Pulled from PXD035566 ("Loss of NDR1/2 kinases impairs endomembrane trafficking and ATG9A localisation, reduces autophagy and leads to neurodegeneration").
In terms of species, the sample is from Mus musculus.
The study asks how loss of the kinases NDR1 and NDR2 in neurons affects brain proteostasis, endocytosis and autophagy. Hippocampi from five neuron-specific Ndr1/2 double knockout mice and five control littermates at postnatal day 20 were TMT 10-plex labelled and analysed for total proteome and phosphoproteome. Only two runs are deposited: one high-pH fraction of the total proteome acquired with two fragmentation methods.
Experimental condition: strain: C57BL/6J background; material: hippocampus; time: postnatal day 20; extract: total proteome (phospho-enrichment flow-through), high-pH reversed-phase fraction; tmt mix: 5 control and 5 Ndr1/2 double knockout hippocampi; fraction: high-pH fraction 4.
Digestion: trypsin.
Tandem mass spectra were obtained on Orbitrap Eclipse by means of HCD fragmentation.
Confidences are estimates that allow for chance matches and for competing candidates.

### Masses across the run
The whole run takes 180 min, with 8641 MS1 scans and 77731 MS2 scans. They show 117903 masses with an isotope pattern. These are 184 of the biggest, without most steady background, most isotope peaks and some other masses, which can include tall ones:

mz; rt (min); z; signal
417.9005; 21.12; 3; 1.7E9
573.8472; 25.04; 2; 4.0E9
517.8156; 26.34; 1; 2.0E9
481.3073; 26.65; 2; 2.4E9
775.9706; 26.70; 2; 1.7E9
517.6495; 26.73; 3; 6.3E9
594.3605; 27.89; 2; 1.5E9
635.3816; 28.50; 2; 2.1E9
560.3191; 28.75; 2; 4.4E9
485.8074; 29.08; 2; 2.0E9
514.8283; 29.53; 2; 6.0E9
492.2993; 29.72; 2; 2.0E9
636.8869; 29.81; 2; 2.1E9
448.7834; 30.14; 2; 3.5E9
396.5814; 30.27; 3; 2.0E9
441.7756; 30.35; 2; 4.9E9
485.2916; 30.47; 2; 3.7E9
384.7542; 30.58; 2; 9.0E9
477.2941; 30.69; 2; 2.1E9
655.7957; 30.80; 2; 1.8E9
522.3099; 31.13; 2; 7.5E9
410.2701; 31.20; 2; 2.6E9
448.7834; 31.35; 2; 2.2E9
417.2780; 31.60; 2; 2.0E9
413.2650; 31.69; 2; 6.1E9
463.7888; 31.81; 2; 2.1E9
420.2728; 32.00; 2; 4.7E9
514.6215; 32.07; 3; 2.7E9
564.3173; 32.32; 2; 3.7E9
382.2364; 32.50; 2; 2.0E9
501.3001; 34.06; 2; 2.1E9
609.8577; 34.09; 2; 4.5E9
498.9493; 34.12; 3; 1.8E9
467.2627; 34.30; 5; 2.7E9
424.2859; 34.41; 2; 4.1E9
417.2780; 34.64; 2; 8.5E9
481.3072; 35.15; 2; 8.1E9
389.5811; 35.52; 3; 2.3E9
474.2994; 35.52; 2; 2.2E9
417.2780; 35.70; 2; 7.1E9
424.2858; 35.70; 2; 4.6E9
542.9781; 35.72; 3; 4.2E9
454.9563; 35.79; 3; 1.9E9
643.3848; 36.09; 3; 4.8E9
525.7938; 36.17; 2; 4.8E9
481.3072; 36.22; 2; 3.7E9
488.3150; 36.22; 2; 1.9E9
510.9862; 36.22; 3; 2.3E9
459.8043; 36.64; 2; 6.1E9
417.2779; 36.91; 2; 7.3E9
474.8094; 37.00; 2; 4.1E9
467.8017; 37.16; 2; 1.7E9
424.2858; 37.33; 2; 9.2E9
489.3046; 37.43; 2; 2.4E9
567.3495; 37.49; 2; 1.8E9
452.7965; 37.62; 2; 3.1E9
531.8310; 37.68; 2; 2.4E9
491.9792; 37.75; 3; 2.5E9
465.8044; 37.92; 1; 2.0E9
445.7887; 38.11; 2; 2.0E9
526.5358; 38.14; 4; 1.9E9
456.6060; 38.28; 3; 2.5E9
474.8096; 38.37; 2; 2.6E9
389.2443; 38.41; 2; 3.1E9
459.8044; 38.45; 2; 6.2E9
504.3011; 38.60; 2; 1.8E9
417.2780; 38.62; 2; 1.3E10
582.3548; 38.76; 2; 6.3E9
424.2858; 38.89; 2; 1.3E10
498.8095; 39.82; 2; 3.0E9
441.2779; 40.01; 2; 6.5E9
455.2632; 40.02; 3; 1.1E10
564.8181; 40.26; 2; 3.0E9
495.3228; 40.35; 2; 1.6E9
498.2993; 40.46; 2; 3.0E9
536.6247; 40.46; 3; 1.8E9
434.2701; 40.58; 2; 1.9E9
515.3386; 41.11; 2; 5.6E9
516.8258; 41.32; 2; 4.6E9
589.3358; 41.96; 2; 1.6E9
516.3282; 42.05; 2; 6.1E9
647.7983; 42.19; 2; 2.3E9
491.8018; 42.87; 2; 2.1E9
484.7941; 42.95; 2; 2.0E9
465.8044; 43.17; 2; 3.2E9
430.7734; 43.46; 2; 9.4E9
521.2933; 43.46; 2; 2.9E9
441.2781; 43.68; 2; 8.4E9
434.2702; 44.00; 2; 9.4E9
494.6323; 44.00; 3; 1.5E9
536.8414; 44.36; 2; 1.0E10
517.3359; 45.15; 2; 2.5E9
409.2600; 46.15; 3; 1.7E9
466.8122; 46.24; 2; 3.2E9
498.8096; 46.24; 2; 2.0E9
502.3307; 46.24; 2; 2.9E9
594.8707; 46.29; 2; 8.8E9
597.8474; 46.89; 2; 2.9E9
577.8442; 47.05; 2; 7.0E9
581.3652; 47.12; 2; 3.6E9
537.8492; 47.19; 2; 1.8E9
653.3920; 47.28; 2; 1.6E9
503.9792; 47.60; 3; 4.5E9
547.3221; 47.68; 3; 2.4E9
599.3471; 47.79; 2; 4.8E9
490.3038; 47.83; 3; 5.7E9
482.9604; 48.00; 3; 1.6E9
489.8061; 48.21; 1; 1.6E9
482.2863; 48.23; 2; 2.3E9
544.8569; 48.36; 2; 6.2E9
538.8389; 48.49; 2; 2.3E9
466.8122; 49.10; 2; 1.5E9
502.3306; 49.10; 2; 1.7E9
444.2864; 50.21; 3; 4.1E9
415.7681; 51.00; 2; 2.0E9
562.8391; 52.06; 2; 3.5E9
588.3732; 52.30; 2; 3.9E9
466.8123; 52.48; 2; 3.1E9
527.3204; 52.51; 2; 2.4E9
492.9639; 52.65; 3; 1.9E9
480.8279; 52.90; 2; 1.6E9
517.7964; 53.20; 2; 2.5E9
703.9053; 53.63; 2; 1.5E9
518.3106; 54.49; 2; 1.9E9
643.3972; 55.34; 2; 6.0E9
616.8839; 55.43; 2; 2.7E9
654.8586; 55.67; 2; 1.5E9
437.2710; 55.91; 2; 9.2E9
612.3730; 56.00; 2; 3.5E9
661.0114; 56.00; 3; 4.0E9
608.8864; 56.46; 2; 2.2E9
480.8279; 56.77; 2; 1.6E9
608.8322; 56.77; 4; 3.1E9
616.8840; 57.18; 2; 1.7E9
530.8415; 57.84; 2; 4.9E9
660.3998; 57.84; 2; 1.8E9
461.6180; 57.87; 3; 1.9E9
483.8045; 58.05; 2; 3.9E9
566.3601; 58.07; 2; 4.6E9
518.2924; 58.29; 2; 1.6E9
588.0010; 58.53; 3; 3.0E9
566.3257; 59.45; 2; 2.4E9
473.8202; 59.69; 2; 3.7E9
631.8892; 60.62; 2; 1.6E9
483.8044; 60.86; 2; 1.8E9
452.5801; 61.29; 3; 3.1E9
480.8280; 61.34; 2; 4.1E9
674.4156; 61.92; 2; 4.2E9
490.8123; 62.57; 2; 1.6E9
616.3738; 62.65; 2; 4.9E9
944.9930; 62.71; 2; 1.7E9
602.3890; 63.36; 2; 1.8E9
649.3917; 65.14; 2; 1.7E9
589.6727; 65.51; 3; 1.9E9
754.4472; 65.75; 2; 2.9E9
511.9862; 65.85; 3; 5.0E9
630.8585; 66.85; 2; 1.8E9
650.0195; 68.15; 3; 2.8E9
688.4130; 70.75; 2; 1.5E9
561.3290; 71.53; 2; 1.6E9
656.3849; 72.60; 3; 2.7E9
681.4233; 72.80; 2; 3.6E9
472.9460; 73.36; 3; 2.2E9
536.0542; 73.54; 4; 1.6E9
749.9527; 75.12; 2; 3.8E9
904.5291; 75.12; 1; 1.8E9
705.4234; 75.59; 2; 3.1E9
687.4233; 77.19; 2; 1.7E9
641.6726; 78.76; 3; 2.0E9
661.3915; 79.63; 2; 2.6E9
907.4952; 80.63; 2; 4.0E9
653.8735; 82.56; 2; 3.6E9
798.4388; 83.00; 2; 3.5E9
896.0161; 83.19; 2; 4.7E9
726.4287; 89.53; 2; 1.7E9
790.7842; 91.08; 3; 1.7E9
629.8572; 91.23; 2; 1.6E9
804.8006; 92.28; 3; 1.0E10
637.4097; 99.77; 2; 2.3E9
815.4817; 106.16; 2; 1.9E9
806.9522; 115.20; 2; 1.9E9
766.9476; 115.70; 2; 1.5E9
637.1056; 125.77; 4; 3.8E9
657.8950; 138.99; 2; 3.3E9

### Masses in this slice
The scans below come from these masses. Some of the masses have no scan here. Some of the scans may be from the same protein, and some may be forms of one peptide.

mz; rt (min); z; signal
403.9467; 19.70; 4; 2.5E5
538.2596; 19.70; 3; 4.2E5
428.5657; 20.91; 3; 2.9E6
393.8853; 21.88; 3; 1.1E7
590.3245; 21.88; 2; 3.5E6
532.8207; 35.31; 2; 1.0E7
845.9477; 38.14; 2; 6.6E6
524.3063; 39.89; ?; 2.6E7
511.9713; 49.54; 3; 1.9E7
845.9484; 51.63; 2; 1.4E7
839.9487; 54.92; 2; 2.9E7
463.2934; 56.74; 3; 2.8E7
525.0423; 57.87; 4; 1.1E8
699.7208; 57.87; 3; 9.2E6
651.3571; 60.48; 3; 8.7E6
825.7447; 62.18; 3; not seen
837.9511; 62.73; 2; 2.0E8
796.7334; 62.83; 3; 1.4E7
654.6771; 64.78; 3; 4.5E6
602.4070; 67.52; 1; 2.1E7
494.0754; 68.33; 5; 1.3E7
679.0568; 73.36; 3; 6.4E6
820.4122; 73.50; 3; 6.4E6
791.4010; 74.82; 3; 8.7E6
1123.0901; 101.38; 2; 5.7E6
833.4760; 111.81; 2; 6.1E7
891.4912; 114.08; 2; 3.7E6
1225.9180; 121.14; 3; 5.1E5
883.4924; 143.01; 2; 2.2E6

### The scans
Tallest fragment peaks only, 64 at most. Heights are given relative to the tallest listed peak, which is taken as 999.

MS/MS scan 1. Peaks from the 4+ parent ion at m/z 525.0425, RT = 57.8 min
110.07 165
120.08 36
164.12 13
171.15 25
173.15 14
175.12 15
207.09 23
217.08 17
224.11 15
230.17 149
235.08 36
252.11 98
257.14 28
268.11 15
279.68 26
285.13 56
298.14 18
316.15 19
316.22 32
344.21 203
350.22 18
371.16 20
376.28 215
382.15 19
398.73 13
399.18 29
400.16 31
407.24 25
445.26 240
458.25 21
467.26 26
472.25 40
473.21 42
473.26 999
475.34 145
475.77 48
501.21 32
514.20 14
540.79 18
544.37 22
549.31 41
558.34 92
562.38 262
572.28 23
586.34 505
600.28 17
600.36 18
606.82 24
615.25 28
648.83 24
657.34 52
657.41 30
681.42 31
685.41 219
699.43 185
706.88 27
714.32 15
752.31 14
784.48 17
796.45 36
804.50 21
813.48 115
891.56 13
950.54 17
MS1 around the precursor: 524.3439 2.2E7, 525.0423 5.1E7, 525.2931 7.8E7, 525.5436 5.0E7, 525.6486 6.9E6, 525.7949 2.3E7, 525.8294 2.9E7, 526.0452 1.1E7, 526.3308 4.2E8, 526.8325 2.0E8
Peptide candidates:
1. [TMT6plex]-NEIVVTDFHNHSVK[TMT6plex], 99%
Identified fragments:
ion	m/z
b2+	473.26
b3+	586.34
y3+	562.38
a2+	445.26
b4+	685.41
y1+	376.28
b1+	344.21
y4+	699.43
imm. H	110.07
intact tag	230.17
y2+	475.34
y5+	813.48
HN internal	252.11
a3+	558.34
FH internal	285.13
y9++	657.34
y6++	475.77
y7++	549.31
y5-NH3+	796.45
imm. F	120.08
TDFH internal	501.21
a1+	316.22
DFH internal	400.16
y4-H2O+	681.42
a4+	657.41
FHN internal	399.18
FH-CO internal	257.14
y10++	706.88
y6-NH3++	467.26
y5++	407.24
y8++	606.82
y9-NH3++	648.83
y3-H2O+	544.37
VTD internal	316.15
y7-NH3++	540.79
VTD-H2O internal	298.14
y4++	350.22
y6+	950.54
b5+	784.48
TD internal	217.08
HN-CO internal	224.11
DFHN internal	514.20
y5-NH3++	398.73

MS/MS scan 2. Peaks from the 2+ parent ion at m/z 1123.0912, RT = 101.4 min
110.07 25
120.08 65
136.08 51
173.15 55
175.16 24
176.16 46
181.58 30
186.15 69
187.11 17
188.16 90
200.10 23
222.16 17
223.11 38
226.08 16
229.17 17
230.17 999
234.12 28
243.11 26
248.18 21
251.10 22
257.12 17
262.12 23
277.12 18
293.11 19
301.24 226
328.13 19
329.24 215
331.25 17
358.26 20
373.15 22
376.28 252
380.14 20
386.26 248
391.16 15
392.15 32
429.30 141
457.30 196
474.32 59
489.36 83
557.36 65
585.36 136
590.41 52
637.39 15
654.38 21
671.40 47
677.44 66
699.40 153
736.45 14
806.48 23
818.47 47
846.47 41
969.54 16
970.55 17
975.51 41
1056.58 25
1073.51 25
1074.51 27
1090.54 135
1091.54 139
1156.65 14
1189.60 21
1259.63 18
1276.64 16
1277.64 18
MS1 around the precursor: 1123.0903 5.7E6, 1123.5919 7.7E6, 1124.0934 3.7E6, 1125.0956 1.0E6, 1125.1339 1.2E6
Peptide candidates:
1. [TMT6plex]-VGAQNFEDVSYESTLK[TMT6plex], 99%
Identified fragments:
ion	m/z
intact tag	230.17
y1+	376.28
b2+	386.26
a1+	301.24
b1+	329.24
b3+	457.30
b5+	699.40
a3+	429.30
b8+ isotope	1091.54
b4+	585.36
b8+	1090.54
y2+	489.36
y4+	677.44
imm. F	120.08
a4+	557.36
y3+	590.41
imm. Y	136.08
a6+	818.47
a5+	671.40
b6+	846.47
b7+	975.51
SY-CO internal	223.11
FED internal	392.15
NF-CO internal	234.12
b8-NH3+ isotope	1074.51
QN internal	243.11
y7+	1056.58
b8-NH3+	1073.51
NF internal	262.12
y5+	806.48
AQ internal	200.10
SY internal	251.10
NFE-H2O internal	373.15
b9+	1189.60
SYE internal	380.14
a2+	358.26
YE internal	293.11
FE internal	277.12
b10+ isotope	1277.64
VS internal	187.11
GAQ internal	257.12
y6+ isotope	970.55
y6+	969.54
b10+	1276.64
NFE internal	391.16

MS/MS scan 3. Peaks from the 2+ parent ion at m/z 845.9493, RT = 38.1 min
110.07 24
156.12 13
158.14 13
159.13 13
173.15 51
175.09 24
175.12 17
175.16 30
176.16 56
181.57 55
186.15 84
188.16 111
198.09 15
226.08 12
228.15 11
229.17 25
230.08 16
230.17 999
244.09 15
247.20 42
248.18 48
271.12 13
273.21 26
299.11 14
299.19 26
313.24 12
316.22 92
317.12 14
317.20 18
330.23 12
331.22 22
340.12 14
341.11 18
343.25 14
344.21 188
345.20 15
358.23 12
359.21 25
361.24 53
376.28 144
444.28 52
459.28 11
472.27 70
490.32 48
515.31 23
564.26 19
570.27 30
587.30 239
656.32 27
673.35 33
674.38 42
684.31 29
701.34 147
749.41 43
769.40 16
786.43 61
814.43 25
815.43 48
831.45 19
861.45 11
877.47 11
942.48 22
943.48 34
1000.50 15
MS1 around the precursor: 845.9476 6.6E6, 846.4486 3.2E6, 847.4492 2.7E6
Peptide candidates:
1. [TMT6plex]-NQDNLQGW[Oxidation]NK[TMT6plex], 75%
2. other, 25%
Identified fragments:
ion	m/z
intact tag	230.17
b3+	587.30
b1+	344.21
b4+	701.34
y1+	376.28
a1+	316.22
b2+	472.27
a5+	786.43
a2+	444.28
y2+	490.32
y4+	749.41
y3-H2O+	674.38
a4+	673.35
b3-NH3+	570.27
b4-NH3+	684.31
b5+	814.43
b6+	942.48
y5+	877.47

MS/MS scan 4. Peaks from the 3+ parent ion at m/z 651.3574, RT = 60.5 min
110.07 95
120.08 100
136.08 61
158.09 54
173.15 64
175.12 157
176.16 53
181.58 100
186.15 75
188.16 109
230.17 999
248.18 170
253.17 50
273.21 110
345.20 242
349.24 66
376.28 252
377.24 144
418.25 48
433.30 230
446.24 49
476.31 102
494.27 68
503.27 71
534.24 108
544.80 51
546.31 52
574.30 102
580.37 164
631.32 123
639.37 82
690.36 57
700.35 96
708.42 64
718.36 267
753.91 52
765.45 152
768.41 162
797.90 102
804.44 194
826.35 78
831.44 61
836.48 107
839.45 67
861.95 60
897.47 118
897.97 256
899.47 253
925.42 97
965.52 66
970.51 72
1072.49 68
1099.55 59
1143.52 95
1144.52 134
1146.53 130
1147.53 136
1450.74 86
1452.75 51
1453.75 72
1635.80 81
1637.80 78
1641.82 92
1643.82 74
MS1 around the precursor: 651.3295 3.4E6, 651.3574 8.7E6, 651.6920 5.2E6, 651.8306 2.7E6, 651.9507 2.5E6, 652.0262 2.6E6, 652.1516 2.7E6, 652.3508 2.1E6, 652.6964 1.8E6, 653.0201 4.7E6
Peptide candidates:
1. [TMT6plex]-DTGAGSIREAGGAFGK[TMT6plex], 99%
Identified fragments:
ion	m/z
intact tag	230.17
b6+	718.36
y1+	376.28
b1+	345.20
y2+	433.30
y15++	804.44
y3+	580.37
y6+	765.45
b5+	631.32
y7+	836.48
b4+	574.30
imm. F	120.08
b6-H2O+	700.35
b8-NH3+	970.51
b3+	503.27
b8++	494.27
y8+	965.52
y5+	708.42
b7+	831.44
b9-NH3+	1099.55
a6+	690.36
a4+	546.31
y14++	753.91
b2+	446.24
a2+	418.25
Probable co-eluting peptide: [TMT6plex]-FVYEAC[Carbamidomethyl]GAR/2 at m/z 651.33, with y1+ 175.12, b2+ 476.31, y5+ 534.24, b3+ 639.37, b4+ 768.41, y7+ 826.35, b5+ 839.45, y8+ 925.42

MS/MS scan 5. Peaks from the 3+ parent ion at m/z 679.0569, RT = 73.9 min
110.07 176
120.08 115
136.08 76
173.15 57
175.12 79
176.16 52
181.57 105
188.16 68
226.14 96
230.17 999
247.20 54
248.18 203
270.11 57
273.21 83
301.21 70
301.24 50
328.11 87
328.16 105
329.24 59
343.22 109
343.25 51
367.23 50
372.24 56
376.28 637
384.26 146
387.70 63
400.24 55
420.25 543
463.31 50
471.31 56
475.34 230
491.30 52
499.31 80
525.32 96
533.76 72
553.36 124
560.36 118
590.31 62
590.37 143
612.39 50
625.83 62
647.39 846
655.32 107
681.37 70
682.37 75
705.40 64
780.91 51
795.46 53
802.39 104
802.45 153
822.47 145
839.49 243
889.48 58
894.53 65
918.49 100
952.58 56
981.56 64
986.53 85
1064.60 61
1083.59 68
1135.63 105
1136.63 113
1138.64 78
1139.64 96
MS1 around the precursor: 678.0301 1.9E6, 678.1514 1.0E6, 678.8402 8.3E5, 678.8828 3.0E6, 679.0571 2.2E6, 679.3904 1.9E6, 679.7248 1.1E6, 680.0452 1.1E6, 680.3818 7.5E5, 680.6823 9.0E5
Peptide candidates:
1. [TMT6plex]-ALRPGDLPPSPDDVK[TMT6plex], 99%
Identified fragments:
ion	m/z
intact tag	230.17
y1+	376.28
b6++	420.25
b6+	839.49
y2+	475.34
y5+	802.45
b6-NH3+	822.47
y3+	590.37
b3-NH3+	553.36
b8++	525.32
PDD internal	328.11
y7+	986.53
a1+	273.21
b1+	301.21
y8+	1083.59
y4+	705.40
y6+	889.48
PGD internal	270.11
b7+	952.58
b13++	780.91

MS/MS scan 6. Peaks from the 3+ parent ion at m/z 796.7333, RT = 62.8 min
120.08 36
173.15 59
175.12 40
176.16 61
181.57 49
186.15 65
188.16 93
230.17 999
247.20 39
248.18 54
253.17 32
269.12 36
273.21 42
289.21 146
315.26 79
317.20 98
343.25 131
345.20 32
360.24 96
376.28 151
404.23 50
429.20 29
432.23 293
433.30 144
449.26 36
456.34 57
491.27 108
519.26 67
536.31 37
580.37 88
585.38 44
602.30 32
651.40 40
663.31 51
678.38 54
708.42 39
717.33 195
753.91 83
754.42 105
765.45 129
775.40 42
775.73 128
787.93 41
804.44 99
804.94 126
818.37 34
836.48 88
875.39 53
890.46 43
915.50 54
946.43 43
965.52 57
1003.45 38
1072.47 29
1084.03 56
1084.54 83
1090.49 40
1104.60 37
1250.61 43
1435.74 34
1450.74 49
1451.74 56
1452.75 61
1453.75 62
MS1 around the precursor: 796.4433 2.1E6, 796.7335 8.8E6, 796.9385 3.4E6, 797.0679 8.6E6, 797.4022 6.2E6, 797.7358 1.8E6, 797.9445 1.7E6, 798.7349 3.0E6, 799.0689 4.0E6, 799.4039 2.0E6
Against scan 4, this peptide measures about 436.13 Da heavier. The peaks in common include that scan's y2+, y3+, y5+, y6+, y7+, y8+, y14++ and y15++.
Peptide candidates:
1. [TMT6plex]-SDSM[Oxidation]DTGAGSIREAGGAFGK[TMT6plex], 99%
Identified fragments:
ion	m/z
intact tag	230.17
b2+	432.23
b5-CH4SO+	717.33
y1+	376.28
a1+	289.21
y2+	433.30
y6+	765.45
y15++ isotope	804.94
a3+	491.27
y14++ isotope	754.42
y15++	804.44
b1+	317.20
y7+	836.48
y3+	580.37
y14++	753.91
b3+	519.26
y8+	965.52
b7-CH4SO+	875.39
a2+	404.23
b8-CH4SO+	946.43
precursor-CH4SO+++	775.40
b10-CH4SO+	1090.49
y4+	651.40
y5+	708.42
b9-CH4SO+	1003.45
y9-NH3+	1104.60
imm. F	120.08
b6-CH4SO+	818.37
b4-CH4SO+	602.30

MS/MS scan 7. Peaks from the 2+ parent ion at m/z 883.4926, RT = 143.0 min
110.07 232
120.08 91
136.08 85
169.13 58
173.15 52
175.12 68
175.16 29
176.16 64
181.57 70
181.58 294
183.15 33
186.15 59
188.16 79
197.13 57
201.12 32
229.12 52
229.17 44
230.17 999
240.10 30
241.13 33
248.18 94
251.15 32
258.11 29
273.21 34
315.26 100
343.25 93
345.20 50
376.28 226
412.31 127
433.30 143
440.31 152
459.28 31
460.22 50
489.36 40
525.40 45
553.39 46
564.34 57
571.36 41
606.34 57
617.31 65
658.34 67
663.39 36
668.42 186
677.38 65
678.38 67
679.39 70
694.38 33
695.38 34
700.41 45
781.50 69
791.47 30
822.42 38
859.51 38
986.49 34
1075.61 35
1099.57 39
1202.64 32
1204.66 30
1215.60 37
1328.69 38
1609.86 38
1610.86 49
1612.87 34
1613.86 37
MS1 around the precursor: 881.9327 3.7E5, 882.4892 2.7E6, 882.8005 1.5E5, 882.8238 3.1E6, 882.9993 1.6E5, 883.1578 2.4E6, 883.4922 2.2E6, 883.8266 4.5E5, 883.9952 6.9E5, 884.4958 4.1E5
Peptide candidates:
1. [TMT6plex]-PIIDLYEEMGK[TMT6plex], 99%
Identified fragments:
ion	m/z
intact tag	230.17
y1+	376.28
b4+	668.42
b2+	440.31
y2+	433.30
a2+	412.31
imm. Y	136.08
b5+	781.50
y3+	564.34
b3+	553.39
a3+	525.40
y5+	822.42
b8+	1202.64

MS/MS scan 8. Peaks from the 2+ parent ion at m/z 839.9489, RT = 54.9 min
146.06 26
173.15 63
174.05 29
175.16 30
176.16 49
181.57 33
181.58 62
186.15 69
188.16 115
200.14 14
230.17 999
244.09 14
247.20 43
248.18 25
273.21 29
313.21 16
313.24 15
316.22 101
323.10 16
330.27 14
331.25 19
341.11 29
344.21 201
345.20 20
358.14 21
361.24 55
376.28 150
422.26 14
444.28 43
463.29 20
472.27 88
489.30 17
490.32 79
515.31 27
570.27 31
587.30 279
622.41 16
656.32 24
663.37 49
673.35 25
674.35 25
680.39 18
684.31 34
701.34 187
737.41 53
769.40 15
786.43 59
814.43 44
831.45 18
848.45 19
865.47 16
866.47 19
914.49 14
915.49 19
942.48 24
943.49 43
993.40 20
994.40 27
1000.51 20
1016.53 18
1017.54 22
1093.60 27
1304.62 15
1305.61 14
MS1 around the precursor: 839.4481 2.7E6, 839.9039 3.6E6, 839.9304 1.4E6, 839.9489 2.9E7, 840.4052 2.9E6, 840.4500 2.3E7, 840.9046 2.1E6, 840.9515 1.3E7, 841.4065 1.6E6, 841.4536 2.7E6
Peptide candidates:
1. [TMT6plex]-NQDNLQGW[Trp->Kynurenin]NK[TMT6plex], 90%
Identified fragments:
ion	m/z
intact tag	230.17
b3+	587.30
b1+	344.21
b4+	701.34
y1+	376.28
a1+	316.22
b2+	472.27
y2+	490.32
a5+	786.43
y4+	737.41
y3-NH3+	663.37
b5+	814.43
a2+	444.28
b4-NH3+	684.31
b3-NH3+	570.27
a4+	673.35
b6+	942.48
QDN internal	358.14
y5-NH3+	848.45
y3+	680.39
y5+	865.47
a6+	914.49

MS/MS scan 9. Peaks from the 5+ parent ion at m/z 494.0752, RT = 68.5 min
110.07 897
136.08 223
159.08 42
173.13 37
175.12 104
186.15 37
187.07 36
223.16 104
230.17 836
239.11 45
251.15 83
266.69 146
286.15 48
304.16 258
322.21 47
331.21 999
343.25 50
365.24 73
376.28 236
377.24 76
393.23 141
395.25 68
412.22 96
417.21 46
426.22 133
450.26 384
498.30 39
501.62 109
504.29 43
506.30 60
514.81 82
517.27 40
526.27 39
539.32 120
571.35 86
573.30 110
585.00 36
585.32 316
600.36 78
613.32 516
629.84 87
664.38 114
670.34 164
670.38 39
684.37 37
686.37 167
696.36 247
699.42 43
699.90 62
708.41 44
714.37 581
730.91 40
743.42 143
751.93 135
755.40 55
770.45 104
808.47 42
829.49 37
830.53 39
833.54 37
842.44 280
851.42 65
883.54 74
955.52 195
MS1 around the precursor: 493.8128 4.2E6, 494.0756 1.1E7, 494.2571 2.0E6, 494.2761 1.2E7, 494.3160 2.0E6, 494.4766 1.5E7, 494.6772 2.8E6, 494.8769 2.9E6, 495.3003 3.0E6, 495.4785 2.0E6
Peptide candidates:
1. [TMT6plex]-YGYTHLSAGELLRDERK[TMT6plex], 99%
Identified fragments:
ion	m/z
y3++	331.21
imm. H	110.07
intact tag	230.17
b4+	714.37
b3+	613.32
b2+	450.26
a3+	585.32
b4-H2O+	696.36
y1+	376.28
imm. Y	136.08
a4+	686.37
y2++	266.69
y11-NH3++	743.42
b1+	393.23
y11++	751.93
b5++	426.22
y12+++	539.32
y9-NH3++	664.38
y11+++	501.62
HL-CO internal	223.16
y7-NH3++	571.35
HL internal	251.15
y6-NH3++	514.81
a1+	365.24
b5+	851.42
y10-NH3++	699.90
ER internal	286.15
y3-H2O++	322.21
b5-H2O++	417.21
TH internal	239.11
y10++	708.41
SA internal	159.08
y12++	808.47
b7-H2O++	517.27
LLRD internal	498.30
b7++	526.27
GE internal	187.07
y13+++	585.00

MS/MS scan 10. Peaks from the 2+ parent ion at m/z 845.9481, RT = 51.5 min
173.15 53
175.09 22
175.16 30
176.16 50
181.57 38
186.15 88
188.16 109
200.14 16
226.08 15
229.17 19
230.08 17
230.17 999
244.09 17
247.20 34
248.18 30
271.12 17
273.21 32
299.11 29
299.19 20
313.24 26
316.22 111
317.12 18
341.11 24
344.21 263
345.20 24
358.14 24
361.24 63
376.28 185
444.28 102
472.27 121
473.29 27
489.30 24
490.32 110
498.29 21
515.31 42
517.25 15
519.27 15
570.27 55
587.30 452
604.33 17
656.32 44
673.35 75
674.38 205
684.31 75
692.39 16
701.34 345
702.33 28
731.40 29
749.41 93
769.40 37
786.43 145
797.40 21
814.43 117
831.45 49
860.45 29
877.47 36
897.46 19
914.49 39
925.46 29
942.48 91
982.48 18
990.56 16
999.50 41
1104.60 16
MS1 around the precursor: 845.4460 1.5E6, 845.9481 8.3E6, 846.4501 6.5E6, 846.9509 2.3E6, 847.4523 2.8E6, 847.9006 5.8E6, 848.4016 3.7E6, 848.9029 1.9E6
Relative to scan 8, this peptide measures about 12.00 Da heavier. The peaks in common include scan 8's b1+, b2+, b3+, b4+, b5+, b6+, y1+ and y2+. Moved by the same mass: that scan's y3+ to 692.39, y4+ to 749.41, y5+ to 877.47.
Peptide candidates:
1. [TMT6plex]-NQDNLQGW[Oxidation]NK[TMT6plex], 90%
Identified fragments:
ion	m/z
intact tag	230.17
b3+	587.30
b4+	701.34
b1+	344.21
y3-H2O+	674.38
y1+	376.28
a5+	786.43
b2+	472.27
b5+	814.43
a1+	316.22
y2+	490.32
a2+	444.28
y4+	749.41
b6+	942.48
a4+	673.35
b4-NH3+	684.31
b3-NH3+	570.27
b7+	999.50
a6+	914.49
y5+	877.47
y4-H2O+	731.40
y5-NH3+	860.45
b6-NH3+	925.46
y2-NH3+	473.29
QDN internal	358.14
b5-NH3+	797.40
b7-NH3+	982.48
W[Oxidation]N internal	317.12
QD internal	244.09
DN internal	230.08
y7+	1104.60
y3+	692.39
y6+	990.56

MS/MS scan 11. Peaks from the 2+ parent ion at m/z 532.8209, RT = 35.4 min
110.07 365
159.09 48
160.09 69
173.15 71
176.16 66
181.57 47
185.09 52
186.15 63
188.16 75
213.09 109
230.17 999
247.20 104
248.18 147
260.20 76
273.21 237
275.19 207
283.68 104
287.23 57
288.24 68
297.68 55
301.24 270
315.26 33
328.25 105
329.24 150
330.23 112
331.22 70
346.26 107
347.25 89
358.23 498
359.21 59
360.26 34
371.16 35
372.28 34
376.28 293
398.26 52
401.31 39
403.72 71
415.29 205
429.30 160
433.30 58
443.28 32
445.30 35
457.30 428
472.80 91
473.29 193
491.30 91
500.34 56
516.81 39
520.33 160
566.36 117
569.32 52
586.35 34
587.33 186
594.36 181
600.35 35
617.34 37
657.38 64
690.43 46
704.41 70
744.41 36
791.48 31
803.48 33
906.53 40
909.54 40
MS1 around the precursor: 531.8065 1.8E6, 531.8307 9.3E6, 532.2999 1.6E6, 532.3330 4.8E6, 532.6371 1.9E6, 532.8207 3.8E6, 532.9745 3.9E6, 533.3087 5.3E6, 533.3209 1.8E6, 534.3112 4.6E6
Peptide candidates: no peptide assigned

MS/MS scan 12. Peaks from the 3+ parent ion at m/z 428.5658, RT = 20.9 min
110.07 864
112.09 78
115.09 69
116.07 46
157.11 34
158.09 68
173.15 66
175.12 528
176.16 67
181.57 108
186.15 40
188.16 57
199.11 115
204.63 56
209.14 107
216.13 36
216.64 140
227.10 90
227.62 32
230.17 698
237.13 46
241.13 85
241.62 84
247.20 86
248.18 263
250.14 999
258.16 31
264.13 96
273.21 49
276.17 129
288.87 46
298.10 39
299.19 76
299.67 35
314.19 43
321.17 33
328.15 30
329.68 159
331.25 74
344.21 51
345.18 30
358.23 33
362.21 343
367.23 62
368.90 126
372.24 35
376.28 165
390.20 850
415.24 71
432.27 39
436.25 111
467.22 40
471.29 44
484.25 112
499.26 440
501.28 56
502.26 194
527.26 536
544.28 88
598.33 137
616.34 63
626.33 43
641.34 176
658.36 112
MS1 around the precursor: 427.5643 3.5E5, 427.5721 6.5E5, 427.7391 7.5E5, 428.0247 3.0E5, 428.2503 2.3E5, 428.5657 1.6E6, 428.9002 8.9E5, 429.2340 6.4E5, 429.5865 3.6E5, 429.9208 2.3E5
Peptide candidates:
1. [TMT6plex]-C[Carbamidomethyl]HVPETRR, 95%
Identified fragments:
ion	m/z
imm. H	110.07
b1+	390.20
intact tag	230.17
b2+	527.26
y1+	175.12
a2+	499.26
a1+	362.21
y5-NH3+	641.34
y5++	329.68
y3++	216.64
a3+	598.33
PE-CO internal	199.11
y5+	658.36
PETR internal	484.25
HV-CO internal	209.14
b2++	264.13
PE internal	227.10
y4-NH3+	544.28
imm. R-NH3	112.09
y3-NH3+	415.24
y1-NH3+	158.09
HV internal	237.13
y2-NH3+	314.19
b3+	626.33
y3+	432.27
y1-H2O+	157.11
y5-NH3++	321.17
TR internal	258.16
PET internal	328.15

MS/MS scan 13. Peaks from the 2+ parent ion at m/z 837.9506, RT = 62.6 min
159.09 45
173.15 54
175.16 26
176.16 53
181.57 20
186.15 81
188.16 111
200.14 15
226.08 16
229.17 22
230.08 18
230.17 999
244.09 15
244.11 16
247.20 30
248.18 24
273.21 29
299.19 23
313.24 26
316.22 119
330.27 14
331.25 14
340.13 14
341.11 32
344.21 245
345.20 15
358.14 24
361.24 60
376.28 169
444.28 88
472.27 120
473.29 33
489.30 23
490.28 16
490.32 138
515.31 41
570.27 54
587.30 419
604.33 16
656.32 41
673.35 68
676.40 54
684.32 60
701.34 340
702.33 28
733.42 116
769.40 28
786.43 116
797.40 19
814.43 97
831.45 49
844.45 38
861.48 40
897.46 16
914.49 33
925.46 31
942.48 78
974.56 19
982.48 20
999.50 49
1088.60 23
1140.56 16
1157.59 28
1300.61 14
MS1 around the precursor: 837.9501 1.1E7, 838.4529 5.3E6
Compared with scan 8, the neutral mass is about 4.00 Da lighter. The peaks in common include scan 8's b1+, b2+, b3+, b4+, b5+, b6+, y1+ and y2+. Shifted by that mass: that scan's y3+ to 676.40, y4+ to 733.42, y5+ to 861.48.
Peptide candidates:
1. [TMT6plex]-NQDNLQGWNK[TMT6plex], 99%
Identified fragments:
ion	m/z
intact tag	230.17
b3+	587.30
b4+	701.34
b1+	344.21
y1+	376.28
y2+	490.32
b2+	472.27
a1+	316.22
a5+	786.43
y4+	733.42
b5+	814.43
a2+	444.28
b6+	942.48
a4+	673.35
b4-NH3+	684.32
y3+	676.40
b3-NH3+	570.27
b7+	999.50
imm. W	159.09
y5+	861.48
y5-NH3+	844.45
y2-NH3+	473.29
a6+	914.49
b6-NH3+	925.46
QDN internal	358.14
y7+	1088.60
b7-NH3+	982.48
y6+	974.56
b5-NH3+	797.40
DN internal	230.08
GW internal	244.11
QD internal	244.09

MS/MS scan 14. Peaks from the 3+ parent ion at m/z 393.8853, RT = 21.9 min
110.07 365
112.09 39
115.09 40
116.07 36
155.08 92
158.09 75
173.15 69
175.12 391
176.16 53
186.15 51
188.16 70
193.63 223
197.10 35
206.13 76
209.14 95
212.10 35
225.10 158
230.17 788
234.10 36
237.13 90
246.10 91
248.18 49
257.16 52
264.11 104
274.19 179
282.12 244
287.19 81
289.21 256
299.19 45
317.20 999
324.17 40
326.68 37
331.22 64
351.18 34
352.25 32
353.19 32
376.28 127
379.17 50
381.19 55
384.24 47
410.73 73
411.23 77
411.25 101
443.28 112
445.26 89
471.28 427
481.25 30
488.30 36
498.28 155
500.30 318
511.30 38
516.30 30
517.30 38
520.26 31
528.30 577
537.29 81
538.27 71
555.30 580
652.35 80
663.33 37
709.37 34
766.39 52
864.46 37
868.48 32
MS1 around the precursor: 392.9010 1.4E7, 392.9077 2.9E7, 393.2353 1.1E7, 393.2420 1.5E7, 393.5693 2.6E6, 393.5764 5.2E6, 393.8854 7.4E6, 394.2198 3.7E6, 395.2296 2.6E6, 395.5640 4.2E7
Peptide candidates:
1. [TMT6plex]-SPGGPGSHVR, 99%
Identified fragments:
ion	m/z
b1+	317.20
intact tag	230.17
y5+	555.30
b4+	528.30
b3+	471.28
y1+	175.12
imm. H	110.07
a4+	500.30
a1+	289.21
GSH internal	282.12
y2+	274.19
SH internal	225.10
y4+	498.28
a3+	443.28
GSH-H2O internal	264.11
y3+	411.25
HV-CO internal	209.14
PG internal	155.08
HV internal	237.13
y5-H2O+	537.29
y6+	652.35
y3++	206.13
y1-NH3+	158.09
y5-NH3+	538.27
GSHV internal	381.19
y8+	766.39
y2-NH3+	257.16
PGSH internal	379.17
SHV internal	324.17
imm. R-NH3	112.09
y6++	326.68
PGG internal	212.10
SH-CO internal	197.10
y7+	709.37
y4-NH3+	481.25

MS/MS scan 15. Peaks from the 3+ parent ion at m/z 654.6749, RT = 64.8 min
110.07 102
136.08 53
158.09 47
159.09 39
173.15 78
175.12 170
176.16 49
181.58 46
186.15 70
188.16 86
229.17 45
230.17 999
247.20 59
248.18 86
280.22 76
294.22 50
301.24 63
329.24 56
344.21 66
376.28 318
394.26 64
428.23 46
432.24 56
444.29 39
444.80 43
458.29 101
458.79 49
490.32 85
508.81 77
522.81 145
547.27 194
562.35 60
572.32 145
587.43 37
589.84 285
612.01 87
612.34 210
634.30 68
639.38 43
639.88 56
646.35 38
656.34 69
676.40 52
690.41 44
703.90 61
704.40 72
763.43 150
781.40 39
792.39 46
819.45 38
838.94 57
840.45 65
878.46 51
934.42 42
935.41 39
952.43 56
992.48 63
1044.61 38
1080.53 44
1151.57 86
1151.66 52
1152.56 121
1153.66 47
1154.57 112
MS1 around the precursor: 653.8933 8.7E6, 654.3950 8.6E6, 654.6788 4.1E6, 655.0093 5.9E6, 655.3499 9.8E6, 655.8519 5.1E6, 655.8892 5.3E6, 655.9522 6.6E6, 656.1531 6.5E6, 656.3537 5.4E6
Peptide candidates:
1. [TMT6plex]-K[TMT6plex]LSEFDVEM[Oxidation]SM[Oxidation]R, 90%
Identified fragments:
ion	m/z
intact tag	230.17
b6++	589.84
y1+	175.12
b8++ isotope	704.40
b8++	703.90
b7++ isotope	639.88
b1++	294.22
b4++	458.79
y1-NH3+	158.09
b7++	639.38
b1+	587.43

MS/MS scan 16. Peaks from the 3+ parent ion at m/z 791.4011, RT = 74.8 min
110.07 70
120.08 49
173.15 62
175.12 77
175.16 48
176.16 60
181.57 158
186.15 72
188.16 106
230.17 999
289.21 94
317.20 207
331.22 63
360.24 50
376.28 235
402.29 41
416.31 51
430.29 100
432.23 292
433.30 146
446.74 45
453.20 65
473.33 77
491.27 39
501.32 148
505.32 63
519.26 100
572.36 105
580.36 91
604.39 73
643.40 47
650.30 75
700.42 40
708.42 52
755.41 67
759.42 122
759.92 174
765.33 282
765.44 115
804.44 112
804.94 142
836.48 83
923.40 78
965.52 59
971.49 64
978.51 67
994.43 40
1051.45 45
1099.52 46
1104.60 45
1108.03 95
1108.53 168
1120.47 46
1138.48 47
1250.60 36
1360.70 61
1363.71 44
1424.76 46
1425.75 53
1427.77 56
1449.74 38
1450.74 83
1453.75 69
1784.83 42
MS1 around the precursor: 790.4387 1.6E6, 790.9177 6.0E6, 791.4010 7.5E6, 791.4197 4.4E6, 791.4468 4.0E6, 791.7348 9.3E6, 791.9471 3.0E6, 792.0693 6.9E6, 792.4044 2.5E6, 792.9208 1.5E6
Relative to scan 6, this peptide measures about 16.00 Da lighter. Recurring here: that scan's y1+, y2+, y3+, y5+, y6+, y7+, y8+ and y15++.
Peptide candidates:
1. [TMT6plex]-SDSMDTGAGSIREAGGAFGK[TMT6plex], 99%
Identified fragments:
ion	m/z
intact tag	230.17
b2+	432.23
b5+	765.33
y1+	376.28
b1+	317.20
y2+	433.30
y15++ isotope	804.94
y6+	765.44
y15++	804.44
b3+	519.26
a1+	289.21
y3+	580.36
y7+	836.48
b7+	923.40
b4+	650.30
y8+	965.52
y5+	708.42
imm. F	120.08
b10+	1138.48
b10-H2O+	1120.47
y9-NH3+	1104.60
b9+	1051.45
b8+	994.43
a3+	491.27

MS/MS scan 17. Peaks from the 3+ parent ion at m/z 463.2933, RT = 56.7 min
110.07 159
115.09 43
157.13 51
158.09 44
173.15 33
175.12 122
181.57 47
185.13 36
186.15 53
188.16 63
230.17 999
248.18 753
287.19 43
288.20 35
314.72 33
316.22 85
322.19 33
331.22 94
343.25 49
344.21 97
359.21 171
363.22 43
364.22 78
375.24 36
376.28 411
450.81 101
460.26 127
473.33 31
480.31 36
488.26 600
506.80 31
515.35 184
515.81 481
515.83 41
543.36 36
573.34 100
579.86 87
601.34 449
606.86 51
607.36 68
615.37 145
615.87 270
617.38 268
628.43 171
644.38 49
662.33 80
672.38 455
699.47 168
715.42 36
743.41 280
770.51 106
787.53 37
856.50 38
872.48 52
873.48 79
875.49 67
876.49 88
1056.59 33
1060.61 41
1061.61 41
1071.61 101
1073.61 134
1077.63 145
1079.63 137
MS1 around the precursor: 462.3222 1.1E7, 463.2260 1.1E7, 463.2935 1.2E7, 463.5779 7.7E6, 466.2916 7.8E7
Peptide candidates:
1. [TMT6plex]-EQ[Deamidated]LAALRK[TMT6plex], 99%
Identified fragments:
ion	m/z
intact tag	230.17
b2+	488.26
b4+	672.38
b3+	601.34
y1+	376.28
b5+	743.41
y2-NH3+	515.35
b1+	359.21
y3-NH3+	628.43
y4-NH3+	699.47
a2+	460.26
y5-NH3+	770.51
y6++	450.81
a3+	573.34
a1+	331.22
a4+	644.38
b6+	856.50
y5+	787.53
a5+	715.42
y3-NH3++	314.72
b7++	506.80

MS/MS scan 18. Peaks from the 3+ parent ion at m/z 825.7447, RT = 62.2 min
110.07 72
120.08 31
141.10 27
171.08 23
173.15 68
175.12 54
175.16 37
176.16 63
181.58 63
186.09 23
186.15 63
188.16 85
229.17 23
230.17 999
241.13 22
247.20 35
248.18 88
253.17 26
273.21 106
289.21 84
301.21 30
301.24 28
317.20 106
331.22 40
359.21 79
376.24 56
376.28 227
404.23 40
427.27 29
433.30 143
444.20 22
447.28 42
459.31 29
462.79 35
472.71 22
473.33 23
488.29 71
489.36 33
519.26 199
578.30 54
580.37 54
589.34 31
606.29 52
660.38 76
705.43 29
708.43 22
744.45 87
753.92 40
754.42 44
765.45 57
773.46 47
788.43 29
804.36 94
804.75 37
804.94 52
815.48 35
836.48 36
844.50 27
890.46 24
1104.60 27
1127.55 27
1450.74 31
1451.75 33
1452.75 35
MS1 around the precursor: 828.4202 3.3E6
Relative to scan 6, this peptide measures about 87.03 Da heavier. Shared peaks include scan 6's b1+, y1+, y2+, y3+, y5+, y6+, y7+ and y14++. Moved by the same mass: scan 6's b2+ to 519.26 (b3+ here), b3+ to 606.29 (b4+ here).
Peptide candidates:
1. [TMT6plex]-SSDSM[Oxidation]DTGAGSIREAGGAFGK[TMT6plex], 99%
Identified fragments:
ion	m/z
intact tag	230.17
y1+	376.28
b3+	519.26
y2+	433.30
b1+	317.20
b6-CH4SO+	804.36
a1+	289.21
y6+	765.45
a2+	376.24
y3+	580.37
a4+	578.30
b4+	606.29
y14++ isotope	754.42
b2+	404.23
y14++	753.92
y7+	836.48
imm. F	120.08
y9-NH3+	1104.60
GAG internal	186.09
y5+	708.43

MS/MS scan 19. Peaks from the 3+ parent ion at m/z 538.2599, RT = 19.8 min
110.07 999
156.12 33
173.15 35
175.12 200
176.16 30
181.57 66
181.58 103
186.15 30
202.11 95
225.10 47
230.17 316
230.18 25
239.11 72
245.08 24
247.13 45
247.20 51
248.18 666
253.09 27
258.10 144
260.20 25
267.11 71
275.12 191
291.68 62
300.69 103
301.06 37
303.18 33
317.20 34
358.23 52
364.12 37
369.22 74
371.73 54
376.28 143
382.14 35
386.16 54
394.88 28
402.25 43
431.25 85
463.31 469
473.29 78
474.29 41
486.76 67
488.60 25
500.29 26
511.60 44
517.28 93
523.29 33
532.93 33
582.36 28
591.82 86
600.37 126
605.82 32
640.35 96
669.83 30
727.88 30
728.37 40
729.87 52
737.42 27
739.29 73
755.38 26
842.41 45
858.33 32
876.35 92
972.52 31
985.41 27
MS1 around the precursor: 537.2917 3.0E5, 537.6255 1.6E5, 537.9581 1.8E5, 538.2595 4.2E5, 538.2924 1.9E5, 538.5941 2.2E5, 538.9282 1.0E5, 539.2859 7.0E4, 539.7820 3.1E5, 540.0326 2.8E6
Peptide candidates:
1. HHEDEIDHHSK[TMT6plex], 99%
Identified fragments:
ion	m/z
imm. H	110.07
y2+	463.31
intact tag	230.17
b2+	275.12
y1+	376.28
y3+	600.37
y3++	300.69
b7+	876.35
y4++	369.22
HE-CO internal	239.11
HE internal	267.11
y3-H2O++	291.68
b3-H2O+	386.16
HS internal	225.10
a2+	247.13
HED-H2O internal	364.12
HED internal	382.14
b7-H2O+	858.33
y9++	669.83
y3-H2O+	582.36
y4+	737.42
DH internal	253.09
ED internal	245.08

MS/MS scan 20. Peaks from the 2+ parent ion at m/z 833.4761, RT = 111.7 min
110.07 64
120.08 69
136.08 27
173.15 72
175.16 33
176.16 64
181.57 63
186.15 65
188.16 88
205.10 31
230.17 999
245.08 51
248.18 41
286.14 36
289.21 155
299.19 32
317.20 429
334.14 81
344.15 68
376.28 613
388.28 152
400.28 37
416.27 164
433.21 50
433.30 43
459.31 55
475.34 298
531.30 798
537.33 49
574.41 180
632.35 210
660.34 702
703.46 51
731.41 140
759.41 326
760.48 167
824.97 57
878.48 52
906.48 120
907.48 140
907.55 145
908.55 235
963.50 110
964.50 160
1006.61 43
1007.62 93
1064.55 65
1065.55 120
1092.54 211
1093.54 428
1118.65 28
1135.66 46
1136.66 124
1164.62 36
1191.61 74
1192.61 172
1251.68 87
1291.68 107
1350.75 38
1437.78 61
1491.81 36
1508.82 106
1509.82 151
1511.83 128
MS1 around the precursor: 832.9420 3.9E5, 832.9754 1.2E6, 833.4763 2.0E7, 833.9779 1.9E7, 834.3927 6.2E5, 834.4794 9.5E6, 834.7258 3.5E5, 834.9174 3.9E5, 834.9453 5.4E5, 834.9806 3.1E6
Peptide candidates:
1. [TMT6plex]-SVDEVFGEVVK[TMT6plex], 99%
Identified fragments:
ion	m/z
intact tag	230.17
b3+	531.30
b4+	660.34
y1+	376.28
b1+	317.20
b5+	759.41
y2+	475.34
b8+	1092.54
a4+	632.35
y3+	574.41
y5+	760.48
b2+	416.27
a1+	289.21
a2+	388.28
y6+	907.55
a5+	731.41
b6+	906.48
b7+	963.50
FGE internal	334.14
b9+	1191.61
imm. F	120.08
VDE internal	344.15
a8+	1064.55
a6+	878.48
DE internal	245.08
y4+	703.46
EVFG internal	433.21
y8+	1135.66
y7+	1006.61
GEV internal	286.14
FG internal	205.10

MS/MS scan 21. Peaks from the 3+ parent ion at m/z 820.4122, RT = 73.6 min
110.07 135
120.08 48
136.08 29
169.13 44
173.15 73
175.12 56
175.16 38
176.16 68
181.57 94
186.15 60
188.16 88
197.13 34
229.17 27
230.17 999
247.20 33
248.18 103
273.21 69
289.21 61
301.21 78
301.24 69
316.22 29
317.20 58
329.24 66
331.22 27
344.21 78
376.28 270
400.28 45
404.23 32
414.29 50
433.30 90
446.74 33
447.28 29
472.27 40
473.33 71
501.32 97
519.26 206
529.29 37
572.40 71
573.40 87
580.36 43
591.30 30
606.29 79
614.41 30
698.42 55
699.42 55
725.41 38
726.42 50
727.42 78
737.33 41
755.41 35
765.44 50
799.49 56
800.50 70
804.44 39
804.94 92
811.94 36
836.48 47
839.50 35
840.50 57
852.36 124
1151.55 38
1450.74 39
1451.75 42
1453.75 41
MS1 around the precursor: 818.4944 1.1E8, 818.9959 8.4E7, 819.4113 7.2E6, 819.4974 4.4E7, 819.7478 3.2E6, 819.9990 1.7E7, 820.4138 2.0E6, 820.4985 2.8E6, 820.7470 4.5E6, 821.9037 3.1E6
Relative to scan 18, the neutral mass is about 16.00 Da lighter. The peaks in common include scan 18's b2+, b3+, b4+, y1+, y2+, y3+, y6+ and y7+.
Peptide candidates:
1. [TMT6plex]-SSDSMDTGAGSIREAGGAFGK[TMT6plex], 99%
Identified fragments:
ion	m/z
intact tag	230.17
y1+	376.28
b3+	519.26
b6+	852.36
y2+	433.30
b4+	606.29
a1+	289.21
b1+	317.20
y6+	765.44
imm. F	120.08
y7+	836.48
y3+	580.36
b5+	737.33
y15++	804.44
b2+	404.23

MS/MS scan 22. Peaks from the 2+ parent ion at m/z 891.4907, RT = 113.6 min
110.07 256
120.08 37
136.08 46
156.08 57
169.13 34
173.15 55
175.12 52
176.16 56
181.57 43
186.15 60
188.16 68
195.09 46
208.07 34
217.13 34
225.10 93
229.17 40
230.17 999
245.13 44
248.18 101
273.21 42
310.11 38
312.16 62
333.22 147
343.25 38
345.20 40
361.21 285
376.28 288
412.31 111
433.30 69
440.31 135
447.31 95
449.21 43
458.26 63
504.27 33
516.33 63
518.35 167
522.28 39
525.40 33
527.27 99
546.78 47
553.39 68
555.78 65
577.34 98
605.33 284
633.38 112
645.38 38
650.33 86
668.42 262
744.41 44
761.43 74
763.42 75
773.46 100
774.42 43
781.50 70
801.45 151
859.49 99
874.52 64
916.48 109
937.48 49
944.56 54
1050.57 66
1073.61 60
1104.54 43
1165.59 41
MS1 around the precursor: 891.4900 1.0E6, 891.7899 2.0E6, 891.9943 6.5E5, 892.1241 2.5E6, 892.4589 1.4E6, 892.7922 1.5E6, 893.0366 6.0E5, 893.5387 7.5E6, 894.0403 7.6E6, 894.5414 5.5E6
Against scan 7, the neutral mass is about 16.00 Da heavier. Shared peaks include scan 7's b2+, b3+, b4+, b5+, y1+ and y2+.
Peptide candidates:
1. [TMT6plex]-PIIDLYEEM[Oxidation]GK[TMT6plex], 99%
Identified fragments:
ion	m/z
intact tag	230.17
y1+	376.28
b4+	668.42
b2+	440.31
a2+	412.31
precursor-CH4SO++	859.49
b5+	781.50
y2+	433.30
b3+	553.39
y7-CH4SO+	1050.57
y3-CH4SO+	516.33
b7+	1073.61
b6+	944.56
y6-CH4SO+	937.48
imm. Y	136.08
y5-CH4SO+	774.42
y8-CH4SO+	1165.59
y4-CH4SO+	645.38
a3+	525.40

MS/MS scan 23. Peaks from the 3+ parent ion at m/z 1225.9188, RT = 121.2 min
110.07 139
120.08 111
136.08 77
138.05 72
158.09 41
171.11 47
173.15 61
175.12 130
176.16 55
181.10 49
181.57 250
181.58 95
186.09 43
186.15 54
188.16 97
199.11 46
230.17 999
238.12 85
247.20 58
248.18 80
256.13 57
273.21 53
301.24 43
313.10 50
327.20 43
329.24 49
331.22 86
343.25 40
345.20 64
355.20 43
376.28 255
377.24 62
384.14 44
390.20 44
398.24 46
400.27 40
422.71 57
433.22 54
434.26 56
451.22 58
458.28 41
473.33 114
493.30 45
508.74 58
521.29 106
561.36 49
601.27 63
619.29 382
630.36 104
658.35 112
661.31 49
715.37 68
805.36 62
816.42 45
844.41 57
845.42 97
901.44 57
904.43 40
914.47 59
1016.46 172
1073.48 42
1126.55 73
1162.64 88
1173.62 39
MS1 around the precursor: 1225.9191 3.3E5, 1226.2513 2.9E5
Peptide candidates:
1. [TMT6plex]-FGSHGEGN[Deamidated]GQFNAPTGVAVDSNGNIIVADWGNSR at M+1, 90%
Identified fragments:
ion	m/z
intact tag	230.17
y5+	619.29
b8+	1016.46
imm. H	110.07
y1+	175.12
b4+	658.35
imm. F	120.08
b3+	521.29
a4+	630.36
b6+ isotope	845.42
PTG-H2O internal	238.12
b5+	715.37
b10++	601.27
b1+	377.24
y7+	805.36
b7++	451.22
b8++	508.74
b6+	844.41
b6++	422.71
PTG internal	256.13
b7+	901.44
b2+	434.26
y4+	433.22
GNII internal	398.24
a6+	816.42
a3+	493.30
GVAV internal	327.20
PTGV internal	355.20
b9+	1073.48
y1-NH3+	158.09
y8+	904.43

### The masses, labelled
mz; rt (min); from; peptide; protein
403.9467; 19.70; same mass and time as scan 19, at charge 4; HHEDEIDHHSK[TMT6plex]; Atp5if1
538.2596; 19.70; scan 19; HHEDEIDHHSK[TMT6plex]; Atp5if1
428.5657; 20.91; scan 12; [TMT6plex]-C[Carbamidomethyl]HVPETRR; Thop1
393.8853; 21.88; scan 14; [TMT6plex]-SPGGPGSHVR; Trim3
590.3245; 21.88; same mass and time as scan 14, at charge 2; [TMT6plex]-SPGGPGSHVR; Trim3
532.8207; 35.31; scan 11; unlabelled; -
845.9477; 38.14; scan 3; [TMT6plex]-NQDNLQGW[Oxidation]NK[TMT6plex] (uncertain); Cmpk1, if the peptide is right
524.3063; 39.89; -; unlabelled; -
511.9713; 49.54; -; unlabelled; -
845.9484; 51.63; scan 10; [TMT6plex]-NQDNLQGW[Oxidation]NK[TMT6plex]; Cmpk1
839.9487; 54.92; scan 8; [TMT6plex]-NQDNLQGW[Trp->Kynurenin]NK[TMT6plex]; Cmpk1
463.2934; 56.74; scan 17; [TMT6plex]-EQ[Deamidated]LAALRK[TMT6plex]; Atp5if1
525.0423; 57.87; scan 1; [TMT6plex]-NEIVVTDFHNHSVK[TMT6plex]; Trim3
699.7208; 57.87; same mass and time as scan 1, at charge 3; [TMT6plex]-NEIVVTDFHNHSVK[TMT6plex]; Trim3
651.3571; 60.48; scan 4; [TMT6plex]-DTGAGSIREAGGAFGK[TMT6plex]; Atp5if1
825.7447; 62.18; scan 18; [TMT6plex]-SSDSM[Oxidation]DTGAGSIREAGGAFGK[TMT6plex]; Atp5if1
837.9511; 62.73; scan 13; [TMT6plex]-NQDNLQGWNK[TMT6plex]; Cmpk1
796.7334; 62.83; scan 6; [TMT6plex]-SDSM[Oxidation]DTGAGSIREAGGAFGK[TMT6plex]; Atp5if1
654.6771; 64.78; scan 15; [TMT6plex]-K[TMT6plex]LSEFDVEM[Oxidation]SM[Oxidation]R; Thop1
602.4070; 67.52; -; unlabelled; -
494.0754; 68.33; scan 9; [TMT6plex]-YGYTHLSAGELLRDERK[TMT6plex]; Cmpk1
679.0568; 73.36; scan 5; [TMT6plex]-ALRPGDLPPSPDDVK[TMT6plex]; Trim3
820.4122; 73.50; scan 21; [TMT6plex]-SSDSMDTGAGSIREAGGAFGK[TMT6plex]; Atp5if1
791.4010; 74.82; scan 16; [TMT6plex]-SDSMDTGAGSIREAGGAFGK[TMT6plex]; Atp5if1
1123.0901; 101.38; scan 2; [TMT6plex]-VGAQNFEDVSYESTLK[TMT6plex]; Thop1
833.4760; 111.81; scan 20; [TMT6plex]-SVDEVFGEVVK[TMT6plex]; Cmpk1
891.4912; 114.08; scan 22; [TMT6plex]-PIIDLYEEM[Oxidation]GK[TMT6plex]; Cmpk1
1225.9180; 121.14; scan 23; [TMT6plex]-FGSHGEGN[Deamidated]GQFNAPTGVAVDSNGNIIVADWGNSR at M+1; Trim3
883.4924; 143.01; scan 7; [TMT6plex]-PIIDLYEEMGK[TMT6plex]; Cmpk1

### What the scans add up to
- Scans 1, 5, 14 and 23: 4 peptides of Tripartite motif-containing protein 3 (Trim3, Q9R1R2). These scans cover residues 418-432, 437-446, 634-647 and 659-692 of its 744 residues.
- Scans 2, 12 and 15: 3 peptides of Thimet oligopeptidase (Thop1, Q8C1A5). These scans cover residues 51-66, 104-115 and 231-238 of its 687 residues.
- Scans 4, 6, 16, 17, 18, 19 and 21: 5 peptides of ATPase inhibitor, mitochondrial (Atp5if1, O35143). These scans cover residues 29-49 and 65-83 of its 106 residues.
- Scans 7, 8, 9, 10, 13, 20 and 22: 4 peptides of UMP-CMP kinase (Cmpk1, Q9DBP5). These scans cover residues 27-43, 97-106, 161-171 and 180-190 of its 196 residues. Scan 3 may belong here too.